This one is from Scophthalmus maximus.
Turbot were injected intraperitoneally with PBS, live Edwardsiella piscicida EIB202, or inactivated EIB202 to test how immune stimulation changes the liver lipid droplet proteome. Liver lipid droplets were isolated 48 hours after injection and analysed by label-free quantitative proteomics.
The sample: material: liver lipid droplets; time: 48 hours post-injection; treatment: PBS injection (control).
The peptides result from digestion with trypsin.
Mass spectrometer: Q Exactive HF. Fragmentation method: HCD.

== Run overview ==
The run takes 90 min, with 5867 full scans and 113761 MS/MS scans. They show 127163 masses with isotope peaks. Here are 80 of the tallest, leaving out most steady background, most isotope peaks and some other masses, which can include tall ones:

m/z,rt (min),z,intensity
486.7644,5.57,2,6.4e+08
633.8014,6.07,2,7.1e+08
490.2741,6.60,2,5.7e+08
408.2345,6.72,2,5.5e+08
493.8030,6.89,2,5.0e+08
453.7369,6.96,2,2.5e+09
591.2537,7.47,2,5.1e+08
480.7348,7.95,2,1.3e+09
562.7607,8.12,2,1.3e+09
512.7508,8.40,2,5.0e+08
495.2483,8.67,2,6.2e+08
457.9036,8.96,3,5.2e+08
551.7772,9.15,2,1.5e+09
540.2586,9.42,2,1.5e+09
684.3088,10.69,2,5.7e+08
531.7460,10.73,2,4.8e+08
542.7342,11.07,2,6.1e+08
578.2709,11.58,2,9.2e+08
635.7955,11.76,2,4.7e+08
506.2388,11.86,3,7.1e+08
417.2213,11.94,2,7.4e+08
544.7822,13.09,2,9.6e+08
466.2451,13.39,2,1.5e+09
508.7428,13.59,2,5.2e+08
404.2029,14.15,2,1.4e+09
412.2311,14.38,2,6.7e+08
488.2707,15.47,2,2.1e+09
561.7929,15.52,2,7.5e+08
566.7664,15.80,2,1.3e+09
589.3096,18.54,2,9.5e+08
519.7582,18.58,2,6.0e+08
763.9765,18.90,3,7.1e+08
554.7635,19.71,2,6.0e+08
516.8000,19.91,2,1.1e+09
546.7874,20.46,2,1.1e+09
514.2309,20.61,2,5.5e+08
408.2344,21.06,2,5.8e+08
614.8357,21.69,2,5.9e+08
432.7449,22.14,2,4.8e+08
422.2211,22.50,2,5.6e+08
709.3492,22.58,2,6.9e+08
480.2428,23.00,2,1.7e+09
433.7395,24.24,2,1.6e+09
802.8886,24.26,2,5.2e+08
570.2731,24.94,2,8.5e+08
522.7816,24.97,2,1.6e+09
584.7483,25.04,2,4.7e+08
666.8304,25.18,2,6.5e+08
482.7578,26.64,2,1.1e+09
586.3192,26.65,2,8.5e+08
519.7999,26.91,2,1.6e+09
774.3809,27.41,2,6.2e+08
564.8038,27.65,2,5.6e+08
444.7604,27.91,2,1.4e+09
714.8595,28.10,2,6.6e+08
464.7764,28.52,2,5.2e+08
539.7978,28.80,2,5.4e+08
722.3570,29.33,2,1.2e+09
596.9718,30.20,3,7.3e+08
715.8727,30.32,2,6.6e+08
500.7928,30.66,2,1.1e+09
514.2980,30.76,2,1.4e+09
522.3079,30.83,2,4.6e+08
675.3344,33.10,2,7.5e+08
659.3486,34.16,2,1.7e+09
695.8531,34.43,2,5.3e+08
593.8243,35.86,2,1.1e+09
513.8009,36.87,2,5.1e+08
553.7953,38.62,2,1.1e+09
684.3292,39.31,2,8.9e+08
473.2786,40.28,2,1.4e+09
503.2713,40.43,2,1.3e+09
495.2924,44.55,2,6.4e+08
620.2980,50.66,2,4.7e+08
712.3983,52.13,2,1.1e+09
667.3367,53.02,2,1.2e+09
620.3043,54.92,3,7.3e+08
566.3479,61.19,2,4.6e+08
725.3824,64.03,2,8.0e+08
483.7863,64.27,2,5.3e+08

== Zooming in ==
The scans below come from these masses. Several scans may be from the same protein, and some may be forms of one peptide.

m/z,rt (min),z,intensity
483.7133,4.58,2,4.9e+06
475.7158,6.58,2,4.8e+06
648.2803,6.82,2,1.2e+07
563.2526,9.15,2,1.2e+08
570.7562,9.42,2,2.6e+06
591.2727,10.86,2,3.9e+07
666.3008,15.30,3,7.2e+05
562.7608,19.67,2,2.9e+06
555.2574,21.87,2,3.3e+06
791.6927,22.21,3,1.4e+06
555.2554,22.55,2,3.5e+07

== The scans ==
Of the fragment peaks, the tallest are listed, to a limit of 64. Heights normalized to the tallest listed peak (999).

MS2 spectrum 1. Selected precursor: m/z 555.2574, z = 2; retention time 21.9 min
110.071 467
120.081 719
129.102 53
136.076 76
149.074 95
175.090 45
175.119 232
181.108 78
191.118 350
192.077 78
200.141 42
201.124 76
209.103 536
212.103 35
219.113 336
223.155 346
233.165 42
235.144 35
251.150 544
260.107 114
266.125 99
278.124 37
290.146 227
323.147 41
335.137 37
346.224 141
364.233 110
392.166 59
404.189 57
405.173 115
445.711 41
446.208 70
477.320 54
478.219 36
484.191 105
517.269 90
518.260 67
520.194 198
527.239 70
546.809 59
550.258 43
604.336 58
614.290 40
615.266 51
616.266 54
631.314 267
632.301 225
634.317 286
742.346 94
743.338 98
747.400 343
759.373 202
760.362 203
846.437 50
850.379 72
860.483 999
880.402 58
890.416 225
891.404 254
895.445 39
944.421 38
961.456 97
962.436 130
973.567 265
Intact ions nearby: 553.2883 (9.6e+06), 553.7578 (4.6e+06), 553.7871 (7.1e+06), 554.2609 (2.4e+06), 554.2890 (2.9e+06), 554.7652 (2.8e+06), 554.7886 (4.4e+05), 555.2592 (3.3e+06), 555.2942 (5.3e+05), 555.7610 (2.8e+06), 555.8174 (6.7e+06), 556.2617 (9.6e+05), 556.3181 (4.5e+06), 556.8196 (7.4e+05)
What it could be:
1. FAMQNLN(deam)DR | moderate
2. FAMQN(deam)LNDR | very low
The doubt is over which residue is modified.
From: Putative keratin type I cytoskeletal 18-like isoform 2 (SMAX5B_002699, A0A2U9C280)
Fragment assignments under the best match: imm F = 120.081, y1 = 175.119, a2 = 191.118, b2 = 219.113, y2 = 290.146, y3 = 405.173, y7++ = 446.208, b4 = 478.219, y4 = 518.260, y5-H2O = 614.290, y5-NH3 = 615.266, y5 = 632.301, y6-H2O = 742.346, y6-NH3 = 743.338, y6 = 760.362, y7 = 891.404, y8-H2O = 944.421, y8 = 962.436

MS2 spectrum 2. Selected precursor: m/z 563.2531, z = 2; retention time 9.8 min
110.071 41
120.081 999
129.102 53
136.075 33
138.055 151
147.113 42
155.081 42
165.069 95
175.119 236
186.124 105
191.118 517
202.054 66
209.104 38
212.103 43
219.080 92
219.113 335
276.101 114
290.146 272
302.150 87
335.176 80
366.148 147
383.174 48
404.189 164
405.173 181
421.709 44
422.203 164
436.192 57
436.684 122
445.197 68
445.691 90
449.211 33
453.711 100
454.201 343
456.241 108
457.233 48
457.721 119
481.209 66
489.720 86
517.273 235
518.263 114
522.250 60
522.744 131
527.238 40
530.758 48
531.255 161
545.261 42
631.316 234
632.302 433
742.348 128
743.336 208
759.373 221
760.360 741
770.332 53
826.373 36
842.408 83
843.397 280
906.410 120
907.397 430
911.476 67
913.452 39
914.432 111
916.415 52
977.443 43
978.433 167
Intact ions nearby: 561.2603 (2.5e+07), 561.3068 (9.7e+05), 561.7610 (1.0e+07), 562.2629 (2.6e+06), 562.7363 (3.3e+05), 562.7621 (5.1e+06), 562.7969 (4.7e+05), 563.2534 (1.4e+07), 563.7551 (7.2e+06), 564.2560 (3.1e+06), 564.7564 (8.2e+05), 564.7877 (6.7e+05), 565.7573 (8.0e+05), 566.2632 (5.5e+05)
What it could be:
1. FAM(ox)QN(deam)LNDR | moderate
2. FAM(ox)QNLN(deam)DR | very low
The doubt is over which residue is modified.
From: Putative keratin type I cytoskeletal 18-like isoform 2 (SMAX5B_002699, A0A2U9C280)
Fragment assignments under the best match: imm F = 120.081, y1 = 175.119, a2 = 191.118, int. AM(ox) = 219.080, b2 = 219.113, int. M(ox)Q = 276.101, y2 = 290.146, b3-CH4SO = 302.150, b3 = 366.148, y3 = 404.189, y7-CH4SO++ = 422.203, y7-H2O++ = 445.197, y7-NH3++ = 445.691, y7++ = 454.201, y8-CH4SO++ = 457.721, y8-NH3++ = 481.209, y8++ = 489.720, y4 = 517.273, prec-CH4SO++ = 531.255, y5 = 632.302, y6-H2O = 742.348, y6-NH3 = 743.336, y6 = 760.360, y7-CH4SO = 843.397, y7 = 907.397, y8-CH4SO = 914.432, y8 = 978.433

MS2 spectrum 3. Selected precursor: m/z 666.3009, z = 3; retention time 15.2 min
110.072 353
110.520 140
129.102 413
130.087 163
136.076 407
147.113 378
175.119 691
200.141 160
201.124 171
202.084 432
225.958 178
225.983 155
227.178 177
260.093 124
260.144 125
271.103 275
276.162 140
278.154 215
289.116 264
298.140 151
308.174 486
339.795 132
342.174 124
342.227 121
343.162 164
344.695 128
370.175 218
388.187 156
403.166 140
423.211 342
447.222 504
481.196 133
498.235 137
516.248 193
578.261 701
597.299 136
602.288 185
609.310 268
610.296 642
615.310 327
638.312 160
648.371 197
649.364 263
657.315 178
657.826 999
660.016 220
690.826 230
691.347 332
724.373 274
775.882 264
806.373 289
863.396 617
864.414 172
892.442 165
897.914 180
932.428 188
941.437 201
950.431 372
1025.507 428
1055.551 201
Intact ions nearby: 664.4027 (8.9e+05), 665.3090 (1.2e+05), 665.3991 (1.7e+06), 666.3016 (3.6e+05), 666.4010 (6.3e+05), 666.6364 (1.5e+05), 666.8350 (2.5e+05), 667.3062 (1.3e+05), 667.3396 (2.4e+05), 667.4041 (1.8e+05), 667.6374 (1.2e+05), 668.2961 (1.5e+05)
What it could be:
1. SNSVQVSSSGNSGDIMGNEK | very high
From: Putative keratin type I cytoskeletal 18-like isoform 2 (SMAX5B_002699, A0A2U9C280)
Fragment assignments: y1-H2O = 129.102, y1-NH3 = 130.087, y1 = 147.113, b2 = 202.084, b3-H2O = 271.103, b3 = 289.116, b4-H2O = 370.175, b4 = 388.187, y4 = 447.222, b5-H2O = 498.235, b5 = 516.248, y5 = 578.261, b6-H2O = 597.299, b6 = 615.310, y6 = 691.347, y7 = 806.373, y8 = 863.396, y9-H2O = 932.428, y9 = 950.431

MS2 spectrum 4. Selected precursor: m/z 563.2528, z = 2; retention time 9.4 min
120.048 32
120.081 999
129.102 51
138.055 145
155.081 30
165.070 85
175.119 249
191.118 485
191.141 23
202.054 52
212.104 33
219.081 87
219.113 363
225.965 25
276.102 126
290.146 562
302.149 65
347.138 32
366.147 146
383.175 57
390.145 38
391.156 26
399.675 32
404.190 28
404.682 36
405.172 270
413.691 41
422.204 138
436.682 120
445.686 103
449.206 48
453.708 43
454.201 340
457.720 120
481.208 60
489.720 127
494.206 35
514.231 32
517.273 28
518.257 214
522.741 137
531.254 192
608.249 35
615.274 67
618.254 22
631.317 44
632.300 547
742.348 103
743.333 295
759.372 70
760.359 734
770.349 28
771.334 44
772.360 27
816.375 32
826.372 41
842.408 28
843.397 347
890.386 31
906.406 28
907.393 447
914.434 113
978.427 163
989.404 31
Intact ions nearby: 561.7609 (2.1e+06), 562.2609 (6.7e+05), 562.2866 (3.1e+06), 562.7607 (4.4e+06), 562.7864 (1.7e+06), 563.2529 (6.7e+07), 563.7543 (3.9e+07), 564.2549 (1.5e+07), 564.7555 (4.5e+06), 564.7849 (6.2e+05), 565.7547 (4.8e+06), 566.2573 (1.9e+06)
What it could be:
1. FAM(ox)QNLN(deam)DR | very high
From: Putative keratin type I cytoskeletal 18-like isoform 2 (SMAX5B_002699, A0A2U9C280)
Fragment assignments: imm F = 120.081, y1 = 175.119, a2 = 191.118, int. AM(ox) = 219.081, b2 = 219.113, int. M(ox)Q = 276.102, y2 = 290.146, b3-CH4SO = 302.149, int. AM(ox)Q = 347.138, b3 = 366.147, int. M(ox)QN = 390.145, y3 = 405.172, y7-CH4SO++ = 422.204, y7-NH3++ = 445.686, y7++ = 454.201, y8-CH4SO++ = 457.720, y8-NH3++ = 481.208, y8++ = 489.720, b4 = 494.206, y4 = 518.257, prec-CH4SO++ = 531.254, b5 = 608.249, y5-NH3 = 615.274, y5 = 632.300, y6-H2O = 742.348, y6-NH3 = 743.333, y6 = 760.359, b7-CH4SO = 772.360, y7-CH4SO = 843.397, y7 = 907.393, y8-CH4SO = 914.434, y8 = 978.427

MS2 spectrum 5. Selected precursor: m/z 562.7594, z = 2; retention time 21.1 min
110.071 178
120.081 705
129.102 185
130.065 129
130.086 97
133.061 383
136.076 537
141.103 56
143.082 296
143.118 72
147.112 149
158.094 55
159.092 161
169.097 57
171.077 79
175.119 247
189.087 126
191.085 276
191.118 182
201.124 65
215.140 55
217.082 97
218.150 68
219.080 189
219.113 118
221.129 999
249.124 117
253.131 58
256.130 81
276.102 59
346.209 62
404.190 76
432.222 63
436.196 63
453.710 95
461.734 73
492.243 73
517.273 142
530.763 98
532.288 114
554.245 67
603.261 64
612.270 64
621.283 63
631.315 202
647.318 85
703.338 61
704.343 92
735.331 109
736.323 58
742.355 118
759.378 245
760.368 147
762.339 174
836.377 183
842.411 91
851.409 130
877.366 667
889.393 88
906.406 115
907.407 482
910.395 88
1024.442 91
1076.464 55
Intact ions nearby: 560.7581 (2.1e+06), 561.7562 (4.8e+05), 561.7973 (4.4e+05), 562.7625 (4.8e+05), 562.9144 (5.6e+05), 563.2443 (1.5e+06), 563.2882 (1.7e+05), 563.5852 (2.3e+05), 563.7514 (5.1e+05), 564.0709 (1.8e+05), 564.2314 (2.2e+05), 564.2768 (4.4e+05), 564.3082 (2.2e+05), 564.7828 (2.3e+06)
Relative to scan 4, the neutral mass is about 0.99 Da lighter. Recurring here: scan 4's b2 and y1. Moved by the same mass: scan 4's y3 to 404.190, y4 to 517.273, y5 to 631.315, y6 to 759.378, y7 to 906.406.
What it could be:
1. FAM(ox)QNLNDR | very high
From: Putative keratin type I cytoskeletal 18-like isoform 2 (SMAX5B_002699, A0A2U9C280)
Fragment assignments: imm F = 120.081, y1-NH3 = 158.094, y1 = 175.119, a2 = 191.118, b2 = 219.113, y3 = 404.190, y7++ = 453.710, y4 = 517.273, prec-CH4SO++ = 530.763, prec-NH3++ = 554.245, y5 = 631.315, y6-NH3 = 742.355, y6 = 759.378, y7-CH4SO = 842.411, y7-NH3 = 889.393, y7 = 906.406
Further peaks fit a co-eluting peptide: TFDDDWQAK (2+), giving y1 = 147.112, y2 = 218.150, b2 = 249.124, y3 = 346.209, y4 = 532.288, y5 = 647.318, y6 = 762.339, y7 = 877.366, y8 = 1024.442

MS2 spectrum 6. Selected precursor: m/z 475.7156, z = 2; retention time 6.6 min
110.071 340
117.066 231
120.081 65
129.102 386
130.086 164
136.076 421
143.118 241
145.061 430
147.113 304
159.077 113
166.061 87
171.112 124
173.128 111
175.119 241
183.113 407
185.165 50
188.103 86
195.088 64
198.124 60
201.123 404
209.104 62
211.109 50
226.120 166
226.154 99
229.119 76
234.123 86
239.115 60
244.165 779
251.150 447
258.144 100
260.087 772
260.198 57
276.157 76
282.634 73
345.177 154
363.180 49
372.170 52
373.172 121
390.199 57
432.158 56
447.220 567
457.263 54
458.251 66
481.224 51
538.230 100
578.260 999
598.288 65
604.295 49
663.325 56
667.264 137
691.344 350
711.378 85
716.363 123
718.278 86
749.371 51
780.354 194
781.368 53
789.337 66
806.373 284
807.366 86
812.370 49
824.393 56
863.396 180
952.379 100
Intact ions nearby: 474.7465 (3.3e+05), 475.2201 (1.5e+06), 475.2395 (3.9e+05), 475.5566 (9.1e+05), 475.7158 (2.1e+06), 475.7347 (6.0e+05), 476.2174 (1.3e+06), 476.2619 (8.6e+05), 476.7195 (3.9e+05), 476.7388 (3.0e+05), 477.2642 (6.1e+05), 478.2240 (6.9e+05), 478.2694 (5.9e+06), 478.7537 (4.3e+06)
Compared with scan 3, the neutral mass is about 1046.46 Da lighter. Shared peaks include that scan's y1, y4, y5, y6, y7 and y8.
What it could be:
1. SGDIMGNEK | very high
From: Putative keratin type I cytoskeletal 18-like isoform 2 (SMAX5B_002699, A0A2U9C280)
Fragment assignments: a2 = 117.066, y1-H2O = 129.102, y1-NH3 = 130.086, b2 = 145.061, y1 = 147.113, int. DI-CO = 201.123, int. DI = 229.119, y2-H2O = 258.144, b3 = 260.087, y2 = 276.157, a4 = 345.177, b4 = 373.172, y3 = 390.199, int. MGNE = 432.158, y4 = 447.220, y5 = 578.260, y6 = 691.344, y7 = 806.373, y8 = 863.396

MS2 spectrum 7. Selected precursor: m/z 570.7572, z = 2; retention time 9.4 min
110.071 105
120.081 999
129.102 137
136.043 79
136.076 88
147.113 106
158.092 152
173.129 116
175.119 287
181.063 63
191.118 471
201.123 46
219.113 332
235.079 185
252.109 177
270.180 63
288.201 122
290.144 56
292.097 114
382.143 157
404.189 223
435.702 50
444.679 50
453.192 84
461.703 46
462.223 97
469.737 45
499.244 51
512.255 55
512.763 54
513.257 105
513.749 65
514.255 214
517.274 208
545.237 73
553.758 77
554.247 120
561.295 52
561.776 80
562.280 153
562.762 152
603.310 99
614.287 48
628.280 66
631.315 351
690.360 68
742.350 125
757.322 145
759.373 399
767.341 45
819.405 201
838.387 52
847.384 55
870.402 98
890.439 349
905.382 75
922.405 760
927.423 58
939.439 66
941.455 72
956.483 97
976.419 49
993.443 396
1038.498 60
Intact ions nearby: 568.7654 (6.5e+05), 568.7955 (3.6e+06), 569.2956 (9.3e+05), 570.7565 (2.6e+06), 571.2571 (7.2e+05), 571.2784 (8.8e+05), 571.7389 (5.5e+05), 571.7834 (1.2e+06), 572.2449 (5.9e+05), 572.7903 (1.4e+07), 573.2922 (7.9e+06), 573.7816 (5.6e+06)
Relative to scan 5, this peptide measures about 16.00 Da heavier. Shared peaks include scan 5's b2, y1, y3, y4, y5 and y6. Shifted by that mass, divided by the ion's charge: that scan's y7 to 922.405, y7++ to 461.703.
What it could be:
1. FAM(diox)QNLNDR | high
From: Putative keratin type I cytoskeletal 18-like isoform 2 (SMAX5B_002699, A0A2U9C280)
Fragment assignments: imm F = 120.081, y1-NH3 = 158.092, y1 = 175.119, a2 = 191.118, b2 = 219.113, y2 = 290.144, int. M(diox)Q = 292.097, b3 = 382.143, y3 = 404.189, y7-NH3++ = 453.192, y7++ = 461.703, y4 = 517.274, y5-NH3 = 614.287, y5 = 631.315, y6-NH3 = 742.350, y6 = 759.373, y7-NH3 = 905.382, y7 = 922.405, y8-NH3 = 976.419, y8 = 993.443

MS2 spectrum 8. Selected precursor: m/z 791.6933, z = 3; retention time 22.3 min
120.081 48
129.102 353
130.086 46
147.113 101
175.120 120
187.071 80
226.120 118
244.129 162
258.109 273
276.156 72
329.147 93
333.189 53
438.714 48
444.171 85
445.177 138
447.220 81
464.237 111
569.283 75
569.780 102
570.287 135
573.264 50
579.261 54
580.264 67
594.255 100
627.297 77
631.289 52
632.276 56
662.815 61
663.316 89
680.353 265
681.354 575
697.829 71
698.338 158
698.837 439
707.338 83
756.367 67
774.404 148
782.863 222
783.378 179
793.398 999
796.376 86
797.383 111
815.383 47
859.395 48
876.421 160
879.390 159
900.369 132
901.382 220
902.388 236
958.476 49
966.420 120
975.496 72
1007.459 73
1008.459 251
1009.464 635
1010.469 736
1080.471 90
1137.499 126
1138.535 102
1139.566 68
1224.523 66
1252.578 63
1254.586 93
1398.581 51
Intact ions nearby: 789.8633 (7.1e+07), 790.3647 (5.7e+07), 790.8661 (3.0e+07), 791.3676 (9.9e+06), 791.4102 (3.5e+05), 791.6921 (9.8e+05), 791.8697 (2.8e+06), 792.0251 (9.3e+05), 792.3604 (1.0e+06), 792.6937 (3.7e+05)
Relative to scan 6, this peptide measures about 1422.64 Da heavier. Shared peaks include that scan's y1, y2 and y4.
What it could be:
1. VGGFSNSVQVSSSGNSGDIM(ox)GNEK | very high
From: Putative keratin type I cytoskeletal 18-like isoform 2 (SMAX5B_002699, A0A2U9C280)
Fragment assignments: imm F = 120.081, a2 = 129.102, y1-NH3 = 130.086, y1 = 147.113, y2 = 276.156, y4 = 447.220, y5 = 594.255, b7-H2O = 631.289, y6 = 707.338, b9-NH3 = 859.395, b9 = 876.421, y8 = 879.390, y9 = 966.420, b10 = 975.496, y10 = 1080.471, y12 = 1224.523, y14 = 1398.581

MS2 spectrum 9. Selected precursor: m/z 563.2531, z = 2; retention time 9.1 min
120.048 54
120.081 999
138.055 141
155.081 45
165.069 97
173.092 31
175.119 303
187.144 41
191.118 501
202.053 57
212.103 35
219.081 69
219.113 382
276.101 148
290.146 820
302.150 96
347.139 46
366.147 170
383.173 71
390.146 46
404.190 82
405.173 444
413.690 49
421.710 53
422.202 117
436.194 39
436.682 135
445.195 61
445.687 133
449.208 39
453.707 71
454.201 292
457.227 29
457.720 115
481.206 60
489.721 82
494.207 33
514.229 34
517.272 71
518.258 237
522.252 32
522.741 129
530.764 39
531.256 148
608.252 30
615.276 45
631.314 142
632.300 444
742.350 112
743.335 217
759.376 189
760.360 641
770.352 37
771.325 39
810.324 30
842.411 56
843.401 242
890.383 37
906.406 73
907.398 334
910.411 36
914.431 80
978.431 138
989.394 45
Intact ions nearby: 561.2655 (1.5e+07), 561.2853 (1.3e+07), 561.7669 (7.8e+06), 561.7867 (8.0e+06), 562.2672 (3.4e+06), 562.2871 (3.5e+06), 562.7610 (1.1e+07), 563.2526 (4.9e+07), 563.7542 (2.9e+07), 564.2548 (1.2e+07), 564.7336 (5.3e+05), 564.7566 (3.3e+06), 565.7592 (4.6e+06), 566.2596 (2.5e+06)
Same precursor as scan 4 and at about the same time. Recurring here: that scan's y3, y4, y5, y6, y7, y7++, y8 and y8++.
What it could be:
1. FAM(ox)QNLN(deam)DR | very high
From: Putative keratin type I cytoskeletal 18-like isoform 2 (SMAX5B_002699, A0A2U9C280)
Fragment assignments: imm F = 120.081, y1 = 175.119, a2 = 191.118, int. AM(ox) = 219.081, b2 = 219.113, int. M(ox)Q = 276.101, y2 = 290.146, b3-CH4SO = 302.150, int. AM(ox)Q = 347.139, b3 = 366.147, int. M(ox)QN = 390.146, y3 = 405.173, y7-CH4SO++ = 422.202, y7-H2O++ = 445.195, y7-NH3++ = 445.687, y7++ = 454.201, y8-CH4SO++ = 457.720, y8-NH3++ = 481.206, y8++ = 489.721, b4 = 494.207, y4 = 518.258, prec-CH4SO++ = 531.256, b5 = 608.252, y5-NH3 = 615.276, y5 = 632.300, y6-H2O = 742.350, y6-NH3 = 743.335, y6 = 760.360, y7-CH4SO = 843.401, y7 = 907.398, y8-CH4SO = 914.431, y8 = 978.431

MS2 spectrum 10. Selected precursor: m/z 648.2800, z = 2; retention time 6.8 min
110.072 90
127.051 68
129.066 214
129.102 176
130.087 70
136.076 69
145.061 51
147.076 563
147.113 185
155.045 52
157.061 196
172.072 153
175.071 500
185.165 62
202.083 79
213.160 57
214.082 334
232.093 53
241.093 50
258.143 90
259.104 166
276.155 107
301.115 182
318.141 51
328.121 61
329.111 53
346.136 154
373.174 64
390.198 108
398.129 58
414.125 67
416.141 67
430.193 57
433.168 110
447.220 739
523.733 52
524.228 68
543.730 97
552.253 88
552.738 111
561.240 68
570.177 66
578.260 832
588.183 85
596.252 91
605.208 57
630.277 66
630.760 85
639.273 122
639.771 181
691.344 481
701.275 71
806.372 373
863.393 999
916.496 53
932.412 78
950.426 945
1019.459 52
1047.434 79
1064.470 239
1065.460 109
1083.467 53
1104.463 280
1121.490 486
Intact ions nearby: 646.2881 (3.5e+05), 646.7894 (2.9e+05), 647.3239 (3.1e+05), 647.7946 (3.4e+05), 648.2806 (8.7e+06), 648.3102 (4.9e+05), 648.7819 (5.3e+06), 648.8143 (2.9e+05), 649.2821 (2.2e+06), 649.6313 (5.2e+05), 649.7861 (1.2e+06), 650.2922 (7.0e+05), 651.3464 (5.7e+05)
Compared with scan 6, this peptide measures about 345.13 Da heavier. The peaks in common include scan 6's y1, y2, y3, y4, y5, y6, y7 and y8.
What it could be:
1. SSGNSGDIMGNEK | very high
From: Putative keratin type I cytoskeletal 18-like isoform 2 (SMAX5B_002699, A0A2U9C280)
Fragment assignments: int. SG-H2O = 127.051, y1-H2O = 129.102, y1-NH3 = 130.087, int. SG = 145.061, a2 = 147.076, y1 = 147.113, b2-H2O = 157.061, int. GN = 172.072, b2 = 175.071, int. NS = 202.083, b3-H2O = 214.082, b3 = 232.093, int. SGN-H2O = 241.093, y2-H2O = 258.143, int. SGN = 259.104, y2 = 276.155, int. GNE = 301.115, a4 = 318.141, b4-H2O = 328.121, b4-NH3 = 329.111, b4 = 346.136, y3-NH3 = 373.174, y3 = 390.198, b5-NH3 = 416.141, y4-NH3 = 430.193, b5 = 433.168, y4 = 447.220, y10-H2O++ = 523.733, y10-NH3++ = 524.228, y11-NH3++ = 552.738, y5 = 578.260, y12-NH3++ = 596.252, prec-H2O++ = 639.273, prec-NH3++ = 639.771, y6 = 691.344, b8-NH3 = 701.275, y7 = 806.372, y8 = 863.393, y9-H2O = 932.412, y9 = 950.426, y10-NH3 = 1047.434, y10 = 1064.470, y11-NH3 = 1104.463, y11 = 1121.490

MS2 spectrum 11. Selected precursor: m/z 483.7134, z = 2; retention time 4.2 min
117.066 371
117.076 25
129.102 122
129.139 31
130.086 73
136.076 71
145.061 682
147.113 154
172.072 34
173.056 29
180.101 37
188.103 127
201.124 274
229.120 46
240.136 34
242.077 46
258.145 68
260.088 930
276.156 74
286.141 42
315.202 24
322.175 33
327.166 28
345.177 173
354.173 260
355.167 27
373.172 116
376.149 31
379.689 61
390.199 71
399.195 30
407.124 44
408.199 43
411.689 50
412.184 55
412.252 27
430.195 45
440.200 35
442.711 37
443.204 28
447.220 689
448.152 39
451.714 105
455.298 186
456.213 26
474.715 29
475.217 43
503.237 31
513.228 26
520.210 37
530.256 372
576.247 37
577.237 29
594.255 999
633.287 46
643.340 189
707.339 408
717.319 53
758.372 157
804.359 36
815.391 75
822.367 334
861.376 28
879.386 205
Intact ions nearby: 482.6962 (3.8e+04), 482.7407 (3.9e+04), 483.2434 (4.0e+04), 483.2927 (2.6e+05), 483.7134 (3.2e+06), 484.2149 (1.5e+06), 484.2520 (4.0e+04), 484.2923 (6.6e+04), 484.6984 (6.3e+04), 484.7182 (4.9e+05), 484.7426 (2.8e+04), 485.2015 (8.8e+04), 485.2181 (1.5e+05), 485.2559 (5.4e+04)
Relative to scan 6, the neutral mass is about 16.00 Da heavier. Recurring here: scan 6's b2, b3, b4, y1, y2, y3 and y4. Shifted by that mass: that scan's y5 to 594.255, y6 to 707.339, y7 to 822.367, y8 to 879.386.
What it could be:
1. SGDIM(ox)GNEK | very high
From: Putative keratin type I cytoskeletal 18-like isoform 2 (SMAX5B_002699, A0A2U9C280)
Fragment assignments: a2 = 117.066, y1-H2O = 129.102, y1-NH3 = 130.086, b2 = 145.061, y1 = 147.113, int. GN = 172.072, int. GD = 173.056, int. DI-CO = 201.124, int. DI = 229.120, b3-H2O = 242.077, y2-H2O = 258.145, b3 = 260.088, y2 = 276.156, int. GDI = 286.141, y6-CH4SO++ = 322.175, a4 = 345.177, y6++ = 354.173, b4 = 373.172, y7-CH4SO++ = 379.689, y3 = 390.199, y8-CH4SO++ = 408.199, y7++ = 411.689, y4-NH3 = 430.195, y8++ = 440.200, y4 = 447.220, int. M(ox)GNE = 448.152, prec-CH4SO++ = 451.714, b6-CH4SO = 513.228, b5 = 520.210, y5-CH4SO = 530.256, y5-H2O = 576.247, y5 = 594.255, y6-CH4SO = 643.340, y6 = 707.339, y7-CH4SO = 758.372, y7-H2O = 804.359, y8-CH4SO = 815.391, y7 = 822.367, y8-H2O = 861.376, y8 = 879.386

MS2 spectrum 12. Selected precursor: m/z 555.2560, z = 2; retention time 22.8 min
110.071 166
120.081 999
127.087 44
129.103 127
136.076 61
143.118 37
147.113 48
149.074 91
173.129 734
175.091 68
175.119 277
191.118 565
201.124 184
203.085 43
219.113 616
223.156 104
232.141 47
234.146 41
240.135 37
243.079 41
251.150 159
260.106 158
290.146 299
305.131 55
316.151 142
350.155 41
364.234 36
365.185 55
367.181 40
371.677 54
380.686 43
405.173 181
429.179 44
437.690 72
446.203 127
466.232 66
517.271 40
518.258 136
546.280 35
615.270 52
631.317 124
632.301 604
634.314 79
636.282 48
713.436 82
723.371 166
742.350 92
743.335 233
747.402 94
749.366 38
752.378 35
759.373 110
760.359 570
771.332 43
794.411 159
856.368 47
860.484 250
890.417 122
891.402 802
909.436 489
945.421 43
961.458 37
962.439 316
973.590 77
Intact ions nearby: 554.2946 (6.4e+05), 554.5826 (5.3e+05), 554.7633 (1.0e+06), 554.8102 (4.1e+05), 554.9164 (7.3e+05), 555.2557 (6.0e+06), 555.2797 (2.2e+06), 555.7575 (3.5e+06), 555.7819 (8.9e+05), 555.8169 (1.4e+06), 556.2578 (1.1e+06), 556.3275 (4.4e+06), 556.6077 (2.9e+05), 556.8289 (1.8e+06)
Relative to scan 4, this peptide measures about 15.99 Da lighter. Shared peaks include that scan's b2, y1, y2, y3, y4, y5 and y6. Moved by the same mass, divided by the ion's charge: scan 4's b3 to 350.155, y7 to 891.402, y7++ to 446.203, y8 to 962.439.
What it could be:
1. FAMQNLN(deam)DR | very high
From: Putative keratin type I cytoskeletal 18-like isoform 2 (SMAX5B_002699, A0A2U9C280)
Fragment assignments: imm F = 120.081, int. AM-CO = 175.091, y1 = 175.119, a2 = 191.118, int. AM = 203.085, b2 = 219.113, int. MQ = 260.106, y2 = 290.146, b3 = 350.155, y6-H2O++ = 371.677, y6++ = 380.686, y3 = 405.173, y7-NH3++ = 437.690, y7++ = 446.203, y4 = 518.258, y5-NH3 = 615.270, y5 = 632.301, y6-H2O = 742.350, y6-NH3 = 743.335, y6 = 760.359, y7 = 891.402, y8 = 962.439

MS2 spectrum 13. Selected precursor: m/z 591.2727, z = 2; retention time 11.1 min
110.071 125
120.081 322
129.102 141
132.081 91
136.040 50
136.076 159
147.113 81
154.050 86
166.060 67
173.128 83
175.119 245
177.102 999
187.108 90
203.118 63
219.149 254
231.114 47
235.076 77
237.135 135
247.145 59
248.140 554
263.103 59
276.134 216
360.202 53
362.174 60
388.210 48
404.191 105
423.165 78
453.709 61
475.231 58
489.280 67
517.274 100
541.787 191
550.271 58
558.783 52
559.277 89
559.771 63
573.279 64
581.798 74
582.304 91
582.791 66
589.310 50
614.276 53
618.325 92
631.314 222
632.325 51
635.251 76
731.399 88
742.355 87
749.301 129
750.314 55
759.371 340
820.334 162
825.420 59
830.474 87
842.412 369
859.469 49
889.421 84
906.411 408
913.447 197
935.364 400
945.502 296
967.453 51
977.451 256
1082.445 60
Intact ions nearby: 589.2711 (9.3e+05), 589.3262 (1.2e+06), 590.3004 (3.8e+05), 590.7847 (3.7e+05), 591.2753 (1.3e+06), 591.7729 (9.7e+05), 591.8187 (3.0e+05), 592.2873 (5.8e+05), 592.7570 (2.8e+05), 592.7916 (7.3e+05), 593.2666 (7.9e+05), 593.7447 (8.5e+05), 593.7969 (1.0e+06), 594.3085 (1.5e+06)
Against scan 5, this peptide measures about 57.03 Da heavier. Shared peaks include scan 5's y1, y3, y4, y5, y6, y7 and y7++. Shifted by that mass: scan 5's b2 to 276.134.
What it could be:
1. (cam)-FAM(ox)QNLNDR | moderate
From: Putative keratin type I cytoskeletal 18-like isoform 2 (SMAX5B_002699, A0A2U9C280), if the peptide is right
Fragment assignments: imm F = 120.081, y1 = 175.119, a1 = 177.102, a2 = 248.140, b2 = 276.134, y3 = 404.191, b3 = 423.165, y7++ = 453.709, y4 = 517.274, prec-CH4SO++ = 559.277, y5 = 631.314, y6-NH3 = 742.355, y6 = 759.371, y7-CH4SO = 842.412, y7 = 906.411, y8-CH4SO = 913.447, y8 = 977.451

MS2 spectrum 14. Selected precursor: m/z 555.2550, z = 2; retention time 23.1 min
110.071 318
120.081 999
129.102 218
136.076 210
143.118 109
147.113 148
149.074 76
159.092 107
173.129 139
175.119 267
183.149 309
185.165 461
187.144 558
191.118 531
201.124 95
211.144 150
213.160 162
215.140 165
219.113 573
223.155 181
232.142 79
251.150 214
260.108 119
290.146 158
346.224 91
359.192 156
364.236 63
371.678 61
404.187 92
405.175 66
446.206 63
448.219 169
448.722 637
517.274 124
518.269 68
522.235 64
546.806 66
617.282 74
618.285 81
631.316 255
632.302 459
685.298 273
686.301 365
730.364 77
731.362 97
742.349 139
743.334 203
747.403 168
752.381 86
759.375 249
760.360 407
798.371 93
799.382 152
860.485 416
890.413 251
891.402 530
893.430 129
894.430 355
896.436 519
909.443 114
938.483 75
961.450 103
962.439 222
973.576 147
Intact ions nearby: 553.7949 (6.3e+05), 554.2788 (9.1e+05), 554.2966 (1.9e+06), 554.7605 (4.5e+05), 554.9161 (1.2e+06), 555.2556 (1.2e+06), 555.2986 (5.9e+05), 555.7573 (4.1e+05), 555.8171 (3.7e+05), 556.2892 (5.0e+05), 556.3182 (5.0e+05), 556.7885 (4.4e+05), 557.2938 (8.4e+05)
The same precursor as scan 12 and at about the same time. A modification may sit on another residue here, which would move the fragments between the two sites. Shared peaks include scan 12's b2, y1, y2, y5, y6, y7, y7++ and y8.
What it could be:
1. FAMQN(deam)LNDR | high
From: Putative keratin type I cytoskeletal 18-like isoform 2 (SMAX5B_002699, A0A2U9C280)
Fragment assignments: imm F = 120.081, y1 = 175.119, a2 = 191.118, b2 = 219.113, y2 = 290.146, y6-H2O++ = 371.678, y3 = 404.187, y7++ = 446.206, y4 = 517.274, y5 = 632.302, y6-H2O = 742.349, y6-NH3 = 743.334, y6 = 760.360, y7 = 891.402, y8 = 962.439

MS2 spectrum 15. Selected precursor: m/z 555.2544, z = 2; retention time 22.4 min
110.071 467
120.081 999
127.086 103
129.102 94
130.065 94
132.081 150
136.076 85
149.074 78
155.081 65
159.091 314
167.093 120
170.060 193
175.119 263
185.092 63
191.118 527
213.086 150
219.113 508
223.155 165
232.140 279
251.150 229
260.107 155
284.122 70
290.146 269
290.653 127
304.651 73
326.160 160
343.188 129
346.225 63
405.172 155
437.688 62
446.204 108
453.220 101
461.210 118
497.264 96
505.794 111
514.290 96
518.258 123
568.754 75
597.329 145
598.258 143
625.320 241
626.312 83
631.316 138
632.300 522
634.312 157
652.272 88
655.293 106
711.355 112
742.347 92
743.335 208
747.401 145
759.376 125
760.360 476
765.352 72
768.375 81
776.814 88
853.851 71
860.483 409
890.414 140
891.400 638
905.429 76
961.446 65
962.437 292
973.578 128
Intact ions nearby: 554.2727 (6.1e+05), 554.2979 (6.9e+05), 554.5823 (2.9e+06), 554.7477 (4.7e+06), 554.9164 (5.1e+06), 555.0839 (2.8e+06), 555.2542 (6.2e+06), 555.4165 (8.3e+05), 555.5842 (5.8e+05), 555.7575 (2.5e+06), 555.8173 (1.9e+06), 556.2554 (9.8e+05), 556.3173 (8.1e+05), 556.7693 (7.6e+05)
Same precursor as scan 14. A modification may sit on another residue here, which would move the fragments between the two sites. The peaks in common include that scan's b2, y1, y2, y5, y6, y7, y7++ and y8.
What it could be:
1. FAMQNLN(deam)DR | very high
From: Putative keratin type I cytoskeletal 18-like isoform 2 (SMAX5B_002699, A0A2U9C280)
Fragment assignments: imm F = 120.081, y1 = 175.119, a2 = 191.118, b2 = 219.113, int. MQ = 260.107, y2 = 290.146, y3 = 405.172, y7-NH3++ = 437.688, y7++ = 446.204, y4 = 518.258, y5 = 632.300, y6-H2O = 742.347, y6-NH3 = 743.335, y6 = 760.360, y7 = 891.400, y8 = 962.437

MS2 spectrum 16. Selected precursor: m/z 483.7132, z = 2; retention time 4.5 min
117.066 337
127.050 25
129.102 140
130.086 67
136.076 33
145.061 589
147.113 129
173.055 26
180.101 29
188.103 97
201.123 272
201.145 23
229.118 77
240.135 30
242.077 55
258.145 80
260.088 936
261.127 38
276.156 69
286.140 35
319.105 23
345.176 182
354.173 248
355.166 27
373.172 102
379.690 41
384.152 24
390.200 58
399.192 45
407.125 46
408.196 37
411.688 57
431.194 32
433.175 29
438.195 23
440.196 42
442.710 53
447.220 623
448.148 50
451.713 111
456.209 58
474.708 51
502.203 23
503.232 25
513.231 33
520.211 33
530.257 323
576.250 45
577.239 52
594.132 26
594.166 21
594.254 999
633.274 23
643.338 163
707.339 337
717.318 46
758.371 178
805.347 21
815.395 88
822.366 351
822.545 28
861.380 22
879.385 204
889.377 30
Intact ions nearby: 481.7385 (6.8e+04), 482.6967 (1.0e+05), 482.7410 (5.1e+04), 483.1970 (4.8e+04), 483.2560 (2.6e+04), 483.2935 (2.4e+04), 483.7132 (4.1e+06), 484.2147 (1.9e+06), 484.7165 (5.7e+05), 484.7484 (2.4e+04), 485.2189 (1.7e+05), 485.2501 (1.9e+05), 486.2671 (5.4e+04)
The same precursor as scan 11 and at about the same time. Recurring here: that scan's y4, y5, y6, y6++, y7, y7++, y8 and y8++.
What it could be:
1. SGDIM(ox)GNEK | very high
From: Putative keratin type I cytoskeletal 18-like isoform 2 (SMAX5B_002699, A0A2U9C280)
Fragment assignments: a2 = 117.066, b2-H2O = 127.050, y1-H2O = 129.102, y1-NH3 = 130.086, b2 = 145.061, y1 = 147.113, int. GD = 173.055, int. DI-CO = 201.123, int. DI = 229.118, b3-H2O = 242.077, y2-H2O = 258.145, b3 = 260.088, int. IM(ox) = 261.127, y2 = 276.156, int. GDI = 286.140, int. M(ox)GN = 319.105, a4 = 345.176, y6++ = 354.173, b4 = 373.172, y7-CH4SO++ = 379.690, y3 = 390.200, y8-CH4SO++ = 408.196, y7++ = 411.688, y8-H2O++ = 431.194, int. GDIM(ox) = 433.175, y8++ = 440.196, y4 = 447.220, int. M(ox)GNE = 448.148, prec-CH4SO++ = 451.713, b5-CH4SO = 456.209, prec-H2O++ = 474.708, b6-CH4SO = 513.231, b5 = 520.211, y5-CH4SO = 530.257, y5-H2O = 576.250, y5 = 594.254, y6-CH4SO = 643.338, y6 = 707.339, y7-CH4SO = 758.371, y7-NH3 = 805.347, y8-CH4SO = 815.395, y7 = 822.366, y8-H2O = 861.380, y8 = 879.385

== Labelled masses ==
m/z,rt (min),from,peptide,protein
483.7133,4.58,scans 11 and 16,SGDIM(ox)GNEK,Putative keratin type I cytoskeletal 18-like isoform 2 (A0A2U9C280)
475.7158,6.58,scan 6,SGDIMGNEK,Putative keratin type I cytoskeletal 18-like isoform 2 (A0A2U9C280)
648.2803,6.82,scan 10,SSGNSGDIMGNEK,Putative keratin type I cytoskeletal 18-like isoform 2 (A0A2U9C280)
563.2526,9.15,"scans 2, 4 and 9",FAM(ox)QNLN(deam)DR,Putative keratin type I cytoskeletal 18-like isoform 2 (A0A2U9C280)
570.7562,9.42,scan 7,FAM(diox)QNLNDR,Putative keratin type I cytoskeletal 18-like isoform 2 (A0A2U9C280)
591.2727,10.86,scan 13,(cam)-FAM(ox)QNLNDR (uncertain),"Putative keratin type I cytoskeletal 18-like isoform 2 (A0A2U9C280), if the peptide is right"
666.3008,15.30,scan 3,SNSVQVSSSGNSGDIMGNEK,Putative keratin type I cytoskeletal 18-like isoform 2 (A0A2U9C280)
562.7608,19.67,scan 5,FAM(ox)QNLNDR,Putative keratin type I cytoskeletal 18-like isoform 2 (A0A2U9C280)
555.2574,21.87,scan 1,FAMQNLN(deam)DR (site uncertain),Putative keratin type I cytoskeletal 18-like isoform 2 (A0A2U9C280)
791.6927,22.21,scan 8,VGGFSNSVQVSSSGNSGDIM(ox)GNEK,Putative keratin type I cytoskeletal 18-like isoform 2 (A0A2U9C280)
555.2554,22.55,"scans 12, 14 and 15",FAMQNLN(deam)DR,Putative keratin type I cytoskeletal 18-like isoform 2 (A0A2U9C280)

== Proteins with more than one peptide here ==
- Scans 1, 2, 3, 4, 5, 6, 7, 8, 9, 10, 11, 12, 14, 15 and 16: 5 peptides of Putative keratin type I cytoskeletal 18-like isoform 2 (SMAX5B_002699, A0A2U9C280). These scans cover residues 66-98 of its 435 residues. Scan 13 may belong here too.